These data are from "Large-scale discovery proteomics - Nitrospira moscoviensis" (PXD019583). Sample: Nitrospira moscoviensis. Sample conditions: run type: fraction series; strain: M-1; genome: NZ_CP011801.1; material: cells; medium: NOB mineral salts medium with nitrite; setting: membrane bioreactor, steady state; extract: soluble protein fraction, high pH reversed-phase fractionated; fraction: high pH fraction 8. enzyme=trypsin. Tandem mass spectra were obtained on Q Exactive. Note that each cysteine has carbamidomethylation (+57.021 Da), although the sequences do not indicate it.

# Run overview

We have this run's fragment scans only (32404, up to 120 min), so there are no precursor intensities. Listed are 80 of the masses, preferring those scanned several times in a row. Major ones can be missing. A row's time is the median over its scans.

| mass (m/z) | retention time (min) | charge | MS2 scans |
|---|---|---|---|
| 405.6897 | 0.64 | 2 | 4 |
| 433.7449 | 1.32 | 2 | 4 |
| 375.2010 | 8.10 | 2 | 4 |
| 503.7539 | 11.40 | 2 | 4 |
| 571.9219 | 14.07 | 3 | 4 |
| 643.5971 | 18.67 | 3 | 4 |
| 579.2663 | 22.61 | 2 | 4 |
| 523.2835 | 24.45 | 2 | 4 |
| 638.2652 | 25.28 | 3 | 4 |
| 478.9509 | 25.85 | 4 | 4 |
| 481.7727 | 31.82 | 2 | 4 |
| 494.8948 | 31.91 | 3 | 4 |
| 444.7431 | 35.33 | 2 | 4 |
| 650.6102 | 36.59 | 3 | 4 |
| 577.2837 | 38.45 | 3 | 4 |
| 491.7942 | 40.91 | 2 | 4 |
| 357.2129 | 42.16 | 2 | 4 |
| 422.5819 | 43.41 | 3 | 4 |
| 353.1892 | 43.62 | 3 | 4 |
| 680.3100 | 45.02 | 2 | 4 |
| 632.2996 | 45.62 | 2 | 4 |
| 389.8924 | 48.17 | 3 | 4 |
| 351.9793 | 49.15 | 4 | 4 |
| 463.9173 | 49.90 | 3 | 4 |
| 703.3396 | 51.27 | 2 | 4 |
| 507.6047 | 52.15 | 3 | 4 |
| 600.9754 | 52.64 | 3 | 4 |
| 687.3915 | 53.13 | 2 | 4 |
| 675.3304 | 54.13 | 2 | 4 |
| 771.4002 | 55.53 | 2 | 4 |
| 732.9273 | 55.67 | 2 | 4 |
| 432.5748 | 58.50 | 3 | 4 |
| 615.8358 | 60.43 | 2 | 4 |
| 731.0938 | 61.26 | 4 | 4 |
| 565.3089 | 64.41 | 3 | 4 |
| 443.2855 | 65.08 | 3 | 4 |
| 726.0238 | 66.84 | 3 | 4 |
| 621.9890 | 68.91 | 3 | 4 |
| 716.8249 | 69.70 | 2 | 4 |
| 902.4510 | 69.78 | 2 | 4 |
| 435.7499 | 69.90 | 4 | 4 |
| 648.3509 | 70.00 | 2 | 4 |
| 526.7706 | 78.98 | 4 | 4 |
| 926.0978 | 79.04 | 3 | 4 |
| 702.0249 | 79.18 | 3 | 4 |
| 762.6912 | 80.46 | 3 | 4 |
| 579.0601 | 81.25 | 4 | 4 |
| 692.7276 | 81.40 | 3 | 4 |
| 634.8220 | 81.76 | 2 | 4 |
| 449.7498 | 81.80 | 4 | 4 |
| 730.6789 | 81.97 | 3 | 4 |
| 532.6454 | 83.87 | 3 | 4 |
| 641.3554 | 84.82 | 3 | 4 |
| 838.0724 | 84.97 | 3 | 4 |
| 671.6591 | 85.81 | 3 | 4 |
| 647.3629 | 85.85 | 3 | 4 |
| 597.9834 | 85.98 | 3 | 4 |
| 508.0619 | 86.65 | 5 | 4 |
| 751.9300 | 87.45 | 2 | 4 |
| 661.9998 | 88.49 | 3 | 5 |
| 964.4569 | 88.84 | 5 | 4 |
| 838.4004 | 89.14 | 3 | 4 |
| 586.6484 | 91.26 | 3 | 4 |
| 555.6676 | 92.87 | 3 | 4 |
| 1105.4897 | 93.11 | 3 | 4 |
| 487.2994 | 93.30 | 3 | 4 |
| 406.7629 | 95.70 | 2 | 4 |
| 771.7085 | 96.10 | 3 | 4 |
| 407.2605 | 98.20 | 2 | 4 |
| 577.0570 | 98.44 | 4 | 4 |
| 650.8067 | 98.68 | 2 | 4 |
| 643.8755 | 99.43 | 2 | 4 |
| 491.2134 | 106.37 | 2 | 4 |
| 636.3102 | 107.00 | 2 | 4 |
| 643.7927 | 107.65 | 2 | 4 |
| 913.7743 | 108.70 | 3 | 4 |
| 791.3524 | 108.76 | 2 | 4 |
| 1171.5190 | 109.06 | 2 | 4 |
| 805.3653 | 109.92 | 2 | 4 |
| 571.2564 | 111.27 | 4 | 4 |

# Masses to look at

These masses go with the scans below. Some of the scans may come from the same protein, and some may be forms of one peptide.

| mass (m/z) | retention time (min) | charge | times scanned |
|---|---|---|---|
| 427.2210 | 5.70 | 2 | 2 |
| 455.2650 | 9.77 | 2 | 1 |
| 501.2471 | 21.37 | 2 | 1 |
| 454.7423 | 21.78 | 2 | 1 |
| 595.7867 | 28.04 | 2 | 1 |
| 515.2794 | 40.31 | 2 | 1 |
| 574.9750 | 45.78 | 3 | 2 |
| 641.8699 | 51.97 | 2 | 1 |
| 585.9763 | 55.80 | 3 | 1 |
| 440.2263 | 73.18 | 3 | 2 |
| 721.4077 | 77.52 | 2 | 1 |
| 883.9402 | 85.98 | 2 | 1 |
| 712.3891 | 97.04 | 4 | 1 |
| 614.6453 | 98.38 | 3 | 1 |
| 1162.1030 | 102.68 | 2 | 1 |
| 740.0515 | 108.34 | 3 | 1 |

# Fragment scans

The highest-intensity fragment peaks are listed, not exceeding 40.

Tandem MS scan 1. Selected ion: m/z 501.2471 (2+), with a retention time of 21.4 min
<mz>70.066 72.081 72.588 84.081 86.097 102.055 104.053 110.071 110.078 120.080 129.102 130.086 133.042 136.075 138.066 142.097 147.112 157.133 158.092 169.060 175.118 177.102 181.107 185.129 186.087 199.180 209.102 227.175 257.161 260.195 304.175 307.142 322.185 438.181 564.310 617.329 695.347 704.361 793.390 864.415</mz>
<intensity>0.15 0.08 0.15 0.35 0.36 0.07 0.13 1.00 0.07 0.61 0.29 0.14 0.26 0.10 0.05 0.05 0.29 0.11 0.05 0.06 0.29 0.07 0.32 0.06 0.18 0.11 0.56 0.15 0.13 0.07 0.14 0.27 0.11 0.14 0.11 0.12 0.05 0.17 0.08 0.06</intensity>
Proposed peptide: HAILEMCK
Match confidence: very strong
Protein: Uroporphyrinogen decarboxylase (hemE, A0A0K2G989)
What each peak is:
84.081 imm K-NH3
86.097 imm L/I
102.055 imm E
104.053 imm M
110.071 imm H
129.102 y1-H2O
130.086 y1-NH3
133.042 imm C(cam)
147.112 y1
157.133 int(AI-CO)
181.107 a2
185.129 int(AI)
199.180 int(IL-CO)
209.102 b2
227.175 int(IL)
304.175 b3-H2O
307.142 y2
322.185 b3
438.181 y3
564.310 b5
695.347 b6
793.390 y6

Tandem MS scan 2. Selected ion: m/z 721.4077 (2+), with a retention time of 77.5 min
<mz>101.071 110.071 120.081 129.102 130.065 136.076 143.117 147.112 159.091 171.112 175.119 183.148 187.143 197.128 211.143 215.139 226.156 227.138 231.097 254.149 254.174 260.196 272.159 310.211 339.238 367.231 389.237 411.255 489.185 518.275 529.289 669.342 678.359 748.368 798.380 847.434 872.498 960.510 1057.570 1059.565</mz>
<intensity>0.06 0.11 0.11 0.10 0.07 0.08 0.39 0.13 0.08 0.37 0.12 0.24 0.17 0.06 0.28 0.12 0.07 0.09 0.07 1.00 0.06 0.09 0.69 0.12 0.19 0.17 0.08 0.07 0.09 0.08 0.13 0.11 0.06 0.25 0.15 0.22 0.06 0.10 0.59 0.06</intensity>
Proposed peptide: GLTLPLVTEEELK
Match confidence: very strong
Protein: HlyC/CorC family transporter (NITMOv2_2300, A0A0K2GCM9)
What each peak is:
129.102 y1-H2O
143.117 a2
147.112 y1
171.112 b2
183.148 int(LP-CO)
187.143 int(LT-CO)
197.128 int(LT-H2O)
211.143 int(LP)
215.139 int(LT)
231.097 int(TE)
254.149 b3-H2O
260.196 y2
272.159 b3
310.211 int(PLV)
367.231 b4-H2O
389.237 y3
411.255 int(PLVT)
518.275 y4
529.289 y9²⁺
669.342 int(PLVTEE)
748.368 y6
847.434 y7
960.510 y8
1057.570 y9

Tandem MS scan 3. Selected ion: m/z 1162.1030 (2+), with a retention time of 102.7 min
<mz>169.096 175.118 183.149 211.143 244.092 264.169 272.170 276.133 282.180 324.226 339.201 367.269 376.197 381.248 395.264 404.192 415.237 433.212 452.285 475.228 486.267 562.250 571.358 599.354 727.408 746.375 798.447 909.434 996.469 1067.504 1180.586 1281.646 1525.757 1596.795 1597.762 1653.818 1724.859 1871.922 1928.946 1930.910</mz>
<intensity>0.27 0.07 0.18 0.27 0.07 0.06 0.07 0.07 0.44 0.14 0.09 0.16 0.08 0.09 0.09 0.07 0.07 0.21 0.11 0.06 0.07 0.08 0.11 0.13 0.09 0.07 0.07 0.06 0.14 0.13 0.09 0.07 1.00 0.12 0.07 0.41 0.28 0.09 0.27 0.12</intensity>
Proposed peptide: APLIGFAGAPFTLASYAIEGGGSR
Match confidence: very strong
Protein: Uroporphyrinogen decarboxylase (hemE, A0A0K2G989)
What each peak is:
169.096 b2
175.118 y1
183.149 int(PL-CO)
211.143 int(PL)
244.092 int(EGG)
264.169 b3-H2O
276.133 int(GFA)
282.180 b3
324.226 int(PLI)
367.269 a4
376.197 y4
381.248 int(PLIG)
395.264 b4
433.212 y5
452.285 b5
562.250 y6
571.358 a6
599.354 b6
727.408 b8
746.375 y8
798.447 b9
909.434 y9
996.469 y10
1067.504 y11
1180.586 y12
1281.646 y13
1525.757 y15
1596.795 y16
1653.818 y17
1724.859 y18
1871.922 y19
1928.946 y20

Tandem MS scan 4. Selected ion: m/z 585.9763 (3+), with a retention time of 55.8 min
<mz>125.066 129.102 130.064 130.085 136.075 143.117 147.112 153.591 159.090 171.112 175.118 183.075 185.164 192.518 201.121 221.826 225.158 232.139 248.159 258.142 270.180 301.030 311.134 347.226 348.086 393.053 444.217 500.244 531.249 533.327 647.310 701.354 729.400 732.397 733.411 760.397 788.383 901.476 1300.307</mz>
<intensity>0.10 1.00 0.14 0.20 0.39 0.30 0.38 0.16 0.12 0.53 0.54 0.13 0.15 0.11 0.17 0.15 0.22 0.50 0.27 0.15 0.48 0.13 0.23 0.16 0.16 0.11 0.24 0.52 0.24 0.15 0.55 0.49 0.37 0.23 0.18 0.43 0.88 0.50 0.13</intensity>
Proposed peptide: LRDDFIKDGYSVVTK
Match confidence: very strong
Protein: Putative Universal stress protein (NITMOv2_3861, A0A0K2GH07)
What each peak is:
129.102 y1-H2O
130.085 y1-NH3
136.075 imm Y
147.112 y1
248.159 y2
347.226 y3
500.244 b4
533.327 y5
647.310 b5
732.397 a6
760.397 b6

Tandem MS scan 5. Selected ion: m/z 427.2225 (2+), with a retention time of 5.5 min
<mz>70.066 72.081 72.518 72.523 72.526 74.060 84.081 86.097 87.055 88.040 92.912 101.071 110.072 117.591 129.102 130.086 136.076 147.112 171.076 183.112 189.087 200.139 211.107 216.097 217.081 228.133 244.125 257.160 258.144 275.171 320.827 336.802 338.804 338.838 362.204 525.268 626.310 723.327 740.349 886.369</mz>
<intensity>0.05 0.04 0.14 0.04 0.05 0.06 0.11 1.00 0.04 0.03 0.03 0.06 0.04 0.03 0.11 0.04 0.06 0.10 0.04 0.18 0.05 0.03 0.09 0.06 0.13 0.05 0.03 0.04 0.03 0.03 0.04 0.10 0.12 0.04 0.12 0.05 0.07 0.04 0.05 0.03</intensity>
Proposed peptide: LNTYSQK
Match confidence: very strong
Protein: GmrSD restriction endonucleases N-terminal domain-containing protein (NITMOv2_1306, A0A0K2GA33)
What each peak is:
74.060 imm T
84.081 imm K-NH3
86.097 imm L/I
87.055 imm N
101.071 imm Q
129.102 y1-H2O
130.086 y1-NH3
136.076 imm Y
147.112 y1
200.139 a2
211.107 b2-NH3
216.097 int(NT)
228.133 b2
257.160 y2-H2O
258.144 y2-NH3
275.171 y2
362.204 y3
525.268 y4
626.310 y5
723.327 y6-NH3
740.349 y6

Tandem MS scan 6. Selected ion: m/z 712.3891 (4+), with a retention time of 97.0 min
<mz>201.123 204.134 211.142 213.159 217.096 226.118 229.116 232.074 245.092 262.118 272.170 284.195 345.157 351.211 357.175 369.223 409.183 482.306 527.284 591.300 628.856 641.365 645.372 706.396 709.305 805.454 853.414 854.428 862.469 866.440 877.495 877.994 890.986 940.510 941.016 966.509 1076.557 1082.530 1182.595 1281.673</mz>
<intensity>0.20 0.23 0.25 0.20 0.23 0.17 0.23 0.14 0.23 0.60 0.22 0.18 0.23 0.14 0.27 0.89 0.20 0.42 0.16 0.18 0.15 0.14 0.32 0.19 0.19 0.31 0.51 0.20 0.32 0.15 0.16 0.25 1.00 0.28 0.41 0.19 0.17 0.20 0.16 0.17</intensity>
Proposed peptide: EGHPLTFAIVGGGPTGVELAGALAEIGRR as its M+1 isotope
Match confidence: strong
Protein: NADH:ubiquinone reductase (non-electrogenic) (ndh, A0A0K2GB79)
What each peak is:
272.170 y7³⁺
284.195 int(AIV)
351.211 y6²⁺
706.396 y14²⁺
805.454 y16²⁺
853.414 b8
862.469 y18²⁺
890.986 y19²⁺
940.510 y20²⁺
941.016 y20²⁺ isotope
966.509 b9

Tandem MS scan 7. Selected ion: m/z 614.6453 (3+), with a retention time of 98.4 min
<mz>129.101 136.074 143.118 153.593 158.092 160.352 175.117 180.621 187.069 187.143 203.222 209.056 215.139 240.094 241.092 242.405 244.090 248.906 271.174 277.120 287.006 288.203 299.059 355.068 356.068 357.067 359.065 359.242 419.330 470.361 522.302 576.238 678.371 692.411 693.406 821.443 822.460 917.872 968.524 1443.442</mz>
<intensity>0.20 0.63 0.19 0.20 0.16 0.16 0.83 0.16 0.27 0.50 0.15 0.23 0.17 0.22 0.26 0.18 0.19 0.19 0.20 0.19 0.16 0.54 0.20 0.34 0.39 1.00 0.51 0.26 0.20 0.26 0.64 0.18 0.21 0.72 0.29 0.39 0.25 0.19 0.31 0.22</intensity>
Proposed peptide: TLSGEGESLFEGIYALR
Match confidence: very strong
Protein: Uncharacterized protein (NITMOv2_2923, A0A0K2GEN4)
What each peak is:
136.074 imm Y
158.092 y1-NH3
175.117 y1
187.069 int(GE)
187.143 a2
215.139 b2
244.090 int(GEG)
271.174 y2-NH3
277.120 int(FE)
288.203 y2
359.242 y3
522.302 y4
692.411 y6
821.443 y7
968.524 y8

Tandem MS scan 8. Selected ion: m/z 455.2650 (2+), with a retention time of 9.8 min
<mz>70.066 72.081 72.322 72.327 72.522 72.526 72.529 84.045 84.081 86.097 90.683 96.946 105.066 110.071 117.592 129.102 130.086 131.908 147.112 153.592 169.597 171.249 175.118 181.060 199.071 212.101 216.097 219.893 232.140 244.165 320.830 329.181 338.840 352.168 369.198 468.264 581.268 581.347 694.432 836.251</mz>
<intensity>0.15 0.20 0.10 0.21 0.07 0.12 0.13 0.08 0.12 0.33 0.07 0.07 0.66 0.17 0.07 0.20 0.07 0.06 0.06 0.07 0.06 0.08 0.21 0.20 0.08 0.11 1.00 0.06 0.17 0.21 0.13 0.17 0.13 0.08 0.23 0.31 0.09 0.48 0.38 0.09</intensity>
Proposed peptide: SQILVHGR
Match confidence: very strong
Protein: HlyC/CorC family transporter (NITMOv2_2300, A0A0K2GCM9)
What each peak is:
72.081 imm V
84.045 imm Q-NH3
86.097 imm L/I
110.071 imm H
175.118 y1
199.071 b2-NH3
216.097 b2
232.140 y2
329.181 b3
352.168 y3-NH3
369.198 y3
468.264 y4
581.347 y5
694.432 y6

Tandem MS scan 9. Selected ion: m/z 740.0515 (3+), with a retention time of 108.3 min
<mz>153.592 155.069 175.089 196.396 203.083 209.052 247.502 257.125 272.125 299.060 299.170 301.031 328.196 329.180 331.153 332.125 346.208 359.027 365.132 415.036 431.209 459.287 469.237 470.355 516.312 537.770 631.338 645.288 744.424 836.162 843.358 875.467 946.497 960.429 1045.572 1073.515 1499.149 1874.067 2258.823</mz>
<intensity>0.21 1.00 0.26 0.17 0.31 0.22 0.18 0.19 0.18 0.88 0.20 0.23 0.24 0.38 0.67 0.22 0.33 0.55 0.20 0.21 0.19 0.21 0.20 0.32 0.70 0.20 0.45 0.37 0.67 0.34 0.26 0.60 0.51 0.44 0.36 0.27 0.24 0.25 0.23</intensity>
Proposed peptide: MAEAELVSELVVAMLDGLQAK as its M+1 isotope
Match confidence: very strong
Protein: GmrSD restriction endonucleases N-terminal domain-containing protein (NITMOv2_1306, A0A0K2GA33)
What each peak is:
175.089 a2
203.083 b2
272.125 int(AEA)
299.170 int(GLQ)
328.196 y3-H2O
329.180 y3-NH3
332.125 b3
346.208 y3
459.287 y4
516.312 y5
631.338 y6
645.288 b6
744.424 y7
875.467 y8
946.497 y9
960.429 b9
1045.572 y10
1073.515 b10

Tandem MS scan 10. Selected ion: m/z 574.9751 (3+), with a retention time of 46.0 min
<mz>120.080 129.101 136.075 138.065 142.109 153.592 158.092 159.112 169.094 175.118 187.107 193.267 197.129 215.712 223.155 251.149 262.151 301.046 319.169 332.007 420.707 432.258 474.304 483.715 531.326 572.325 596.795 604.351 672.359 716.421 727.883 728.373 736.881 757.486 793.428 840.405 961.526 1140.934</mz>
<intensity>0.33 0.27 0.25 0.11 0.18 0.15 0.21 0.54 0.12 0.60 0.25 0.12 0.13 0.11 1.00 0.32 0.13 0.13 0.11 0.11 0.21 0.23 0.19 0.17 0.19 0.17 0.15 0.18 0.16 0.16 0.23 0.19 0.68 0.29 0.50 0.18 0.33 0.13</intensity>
Proposed peptide: HIEAERDDLLVIGSR
Match confidence: very strong
Protein: Putative Universal stress protein (NITMOv2_3861, A0A0K2GH07)
What each peak is:
158.092 y1-NH3
175.118 y1
223.155 a2
251.149 b2
262.151 y2
319.169 y3
432.258 y4
483.715 b8²⁺
531.326 y5
572.325 y10²⁺
596.795 b10²⁺
672.359 y12²⁺
727.883 y13-H2O²⁺
728.373 y13-NH3²⁺
736.881 y13²⁺
757.486 y7
793.428 y14²⁺

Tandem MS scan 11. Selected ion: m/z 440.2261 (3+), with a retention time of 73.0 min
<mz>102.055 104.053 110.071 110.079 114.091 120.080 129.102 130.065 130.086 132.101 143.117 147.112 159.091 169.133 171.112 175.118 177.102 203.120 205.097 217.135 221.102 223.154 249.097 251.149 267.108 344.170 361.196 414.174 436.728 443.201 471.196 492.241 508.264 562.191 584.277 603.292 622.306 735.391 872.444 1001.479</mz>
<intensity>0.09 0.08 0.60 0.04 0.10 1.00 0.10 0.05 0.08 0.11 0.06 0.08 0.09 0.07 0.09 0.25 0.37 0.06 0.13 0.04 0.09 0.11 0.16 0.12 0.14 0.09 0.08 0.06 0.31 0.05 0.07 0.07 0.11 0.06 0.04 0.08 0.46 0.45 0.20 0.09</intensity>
Proposed peptide: LGFEHLNFWR
Match confidence: very strong
Protein: GmrSD restriction endonucleases N-terminal domain-containing protein (NITMOv2_1306, A0A0K2GA33)
What each peak is:
102.055 imm E
110.071 imm H
120.080 imm F
143.117 a2
159.091 imm W
171.112 b2
175.118 y1
177.102 int(GF-CO)
205.097 int(GF)
223.154 int(HL-CO)
249.097 int(EH-H2O)
251.149 int(HL)
267.108 int(EH)
344.170 y2-NH3
361.196 y2
414.174 int(FEH)
436.728 y6²⁺
471.196 int(GFEH)
492.241 y7-H2O²⁺
508.264 y3
584.277 b5
603.292 y9²⁺
622.306 y4
735.391 y5
872.444 y6

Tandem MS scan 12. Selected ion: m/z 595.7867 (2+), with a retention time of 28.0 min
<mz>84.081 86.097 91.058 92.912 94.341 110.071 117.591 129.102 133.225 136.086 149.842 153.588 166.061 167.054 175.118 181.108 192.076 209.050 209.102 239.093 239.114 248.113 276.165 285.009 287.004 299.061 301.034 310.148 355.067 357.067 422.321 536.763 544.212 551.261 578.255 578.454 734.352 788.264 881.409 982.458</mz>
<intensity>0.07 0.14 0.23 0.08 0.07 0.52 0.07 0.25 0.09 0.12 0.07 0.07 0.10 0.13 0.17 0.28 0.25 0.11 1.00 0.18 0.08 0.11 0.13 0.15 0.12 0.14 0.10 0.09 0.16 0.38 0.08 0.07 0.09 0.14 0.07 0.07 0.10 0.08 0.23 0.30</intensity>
Proposed peptide: AHTFTNWSAR
Match confidence: moderate
Protein: Ribonuclease D (rnd, A0A0K2GC38), if the peptide is right
What each peak is:
110.071 imm H
175.118 y1
181.108 a2
209.102 b2
310.148 b3
551.261 y9-H2O²⁺
734.352 y6
881.409 y7
982.458 y8

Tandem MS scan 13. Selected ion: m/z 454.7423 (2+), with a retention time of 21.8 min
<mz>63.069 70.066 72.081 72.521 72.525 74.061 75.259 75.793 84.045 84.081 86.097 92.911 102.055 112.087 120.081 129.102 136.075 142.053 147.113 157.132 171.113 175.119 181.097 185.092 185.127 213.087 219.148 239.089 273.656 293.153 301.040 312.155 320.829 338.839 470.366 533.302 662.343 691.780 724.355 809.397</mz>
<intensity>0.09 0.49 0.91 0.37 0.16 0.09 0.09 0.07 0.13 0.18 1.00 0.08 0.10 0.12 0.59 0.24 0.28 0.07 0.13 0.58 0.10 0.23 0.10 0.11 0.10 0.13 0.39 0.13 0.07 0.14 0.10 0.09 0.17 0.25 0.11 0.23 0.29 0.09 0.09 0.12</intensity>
Proposed peptide: not identified

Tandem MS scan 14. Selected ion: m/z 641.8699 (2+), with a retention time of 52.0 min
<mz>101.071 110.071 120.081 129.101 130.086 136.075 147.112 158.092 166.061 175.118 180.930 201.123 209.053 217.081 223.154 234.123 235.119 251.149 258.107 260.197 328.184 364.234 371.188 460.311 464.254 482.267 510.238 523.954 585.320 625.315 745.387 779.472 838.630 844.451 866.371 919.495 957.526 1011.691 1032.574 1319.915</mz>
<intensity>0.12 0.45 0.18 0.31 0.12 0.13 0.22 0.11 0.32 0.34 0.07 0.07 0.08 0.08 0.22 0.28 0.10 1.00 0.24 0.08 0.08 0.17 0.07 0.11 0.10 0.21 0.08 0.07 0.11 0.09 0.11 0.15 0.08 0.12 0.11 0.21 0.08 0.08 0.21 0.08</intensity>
Proposed peptide: LHLGSVSESLLK
Match confidence: very strong
Protein: Putative Universal stress protein (NITMOv2_3861, A0A0K2GH07)
What each peak is:
110.071 imm H
129.101 y1-H2O
130.086 y1-NH3
147.112 y1
201.123 int(SL)
217.081 int(SE)
223.154 a2
251.149 b2
260.197 y2
364.234 b3
460.311 y4
585.320 y11²⁺
919.495 y9
1032.574 y10

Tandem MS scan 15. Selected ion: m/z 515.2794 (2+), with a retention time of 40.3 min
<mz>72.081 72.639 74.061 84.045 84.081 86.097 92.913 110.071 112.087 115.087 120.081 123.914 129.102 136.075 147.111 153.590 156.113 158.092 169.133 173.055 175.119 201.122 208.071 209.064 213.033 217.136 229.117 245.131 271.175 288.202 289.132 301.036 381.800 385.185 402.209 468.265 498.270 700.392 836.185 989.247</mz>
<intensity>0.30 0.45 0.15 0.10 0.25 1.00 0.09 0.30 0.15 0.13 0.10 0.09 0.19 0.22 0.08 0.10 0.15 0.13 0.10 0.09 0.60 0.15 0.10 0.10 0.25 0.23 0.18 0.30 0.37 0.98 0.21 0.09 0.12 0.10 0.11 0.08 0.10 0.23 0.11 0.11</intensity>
Proposed peptide: LDTPVTDIR
Match confidence: strong
Protein: NADH:ubiquinone reductase (non-electrogenic) (ndh, A0A0K2GB79)
What each peak is:
72.081 imm V
74.061 imm T
86.097 imm L/I
112.087 imm R-NH3
158.092 y1-NH3
175.119 y1
201.122 a2
229.117 b2
271.175 y2-NH3
288.202 y2
700.392 y6

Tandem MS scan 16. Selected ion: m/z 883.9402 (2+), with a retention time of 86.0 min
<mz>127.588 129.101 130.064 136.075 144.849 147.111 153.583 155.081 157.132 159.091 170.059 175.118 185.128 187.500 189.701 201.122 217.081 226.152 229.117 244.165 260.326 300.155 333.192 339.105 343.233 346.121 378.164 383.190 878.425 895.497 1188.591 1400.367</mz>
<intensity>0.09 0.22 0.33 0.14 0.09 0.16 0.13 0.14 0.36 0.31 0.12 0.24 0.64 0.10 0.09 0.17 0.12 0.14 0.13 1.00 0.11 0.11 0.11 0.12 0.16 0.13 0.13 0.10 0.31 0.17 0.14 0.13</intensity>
Proposed peptide: LALDTEFVGEDSFVPK
Match confidence: strong
Protein: Ribonuclease D (rnd, A0A0K2GC38)
What each peak is:
129.101 y1-H2O
147.111 y1
157.132 a2
185.128 b2
201.122 int(LD-CO)
217.081 int(DT)
226.152 y2-H2O
229.117 int(LD)
244.165 y2
300.155 int(ALD)
343.233 y3
346.121 int(DTE)
378.164 int(TEF)
878.425 y8

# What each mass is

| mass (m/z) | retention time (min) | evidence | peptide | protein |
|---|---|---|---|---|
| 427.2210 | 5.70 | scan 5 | LNTYSQK | GmrSD restriction endonucleases N-terminal domain-containing protein (A0A0K2GA33) |
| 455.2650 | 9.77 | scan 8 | SQILVHGR | HlyC/CorC family transporter (A0A0K2GCM9) |
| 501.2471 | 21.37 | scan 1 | HAILEMCK | hemE |
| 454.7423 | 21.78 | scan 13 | unassigned | - |
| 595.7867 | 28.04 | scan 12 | AHTFTNWSAR (uncertain) | rnd, if the peptide is right |
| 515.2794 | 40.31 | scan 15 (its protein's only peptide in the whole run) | LDTPVTDIR | ndh (rests on one peptide) |
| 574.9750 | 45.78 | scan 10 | HIEAERDDLLVIGSR | Putative Universal stress protein (A0A0K2GH07) |
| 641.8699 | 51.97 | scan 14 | LHLGSVSESLLK | Putative Universal stress protein (A0A0K2GH07) |
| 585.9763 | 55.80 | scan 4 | LRDDFIKDGYSVVTK | Putative Universal stress protein (A0A0K2GH07) |
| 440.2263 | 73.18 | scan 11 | LGFEHLNFWR | GmrSD restriction endonucleases N-terminal domain-containing protein (A0A0K2GA33) |
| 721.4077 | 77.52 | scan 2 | GLTLPLVTEEELK | HlyC/CorC family transporter (A0A0K2GCM9) |
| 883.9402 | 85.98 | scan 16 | LALDTEFVGEDSFVPK | rnd |
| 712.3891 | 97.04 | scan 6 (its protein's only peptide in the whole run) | EGHPLTFAIVGGGPTGVELAGALAEIGRR as its M+1 isotope | ndh (rests on one peptide) |
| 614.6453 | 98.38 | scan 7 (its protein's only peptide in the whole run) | TLSGEGESLFEGIYALR | Uncharacterized protein (A0A0K2GEN4) (rests on one peptide) |
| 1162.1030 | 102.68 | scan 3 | APLIGFAGAPFTLASYAIEGGGSR | hemE |
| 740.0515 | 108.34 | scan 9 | MAEAELVSELVVAMLDGLQAK as its M+1 isotope | GmrSD restriction endonucleases N-terminal domain-containing protein (A0A0K2GA33) |

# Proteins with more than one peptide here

- Scans 1 and 3: 2 peptides of Uroporphyrinogen decarboxylase (hemE, A0A0K2G989). These scans cover residues 39-46 and 133-156 of its 341 residues.
- Scans 2 and 8: 2 peptides of HlyC/CorC family transporter (NITMOv2_2300, A0A0K2GCM9). These scans cover residues 156-168 and 339-346 of its 424 residues.
- Scans 4, 10 and 14: 3 peptides of Putative Universal stress protein (NITMOv2_3861, A0A0K2GH07). These scans cover residues 227-241, 254-268 and 276-287 of its 299 residues.
- Scans 5, 9 and 11: 3 peptides of GmrSD restriction endonucleases N-terminal domain-containing protein (NITMOv2_1306, A0A0K2GA33). These scans cover residues 147-153, 175-184 and 197-217 of its 352 residues.
- Scans 6 and 15: 2 peptides of NADH:ubiquinone reductase (non-electrogenic) (ndh, A0A0K2GB79). These scans cover residues 145-173 and 223-231 of its 418 residues.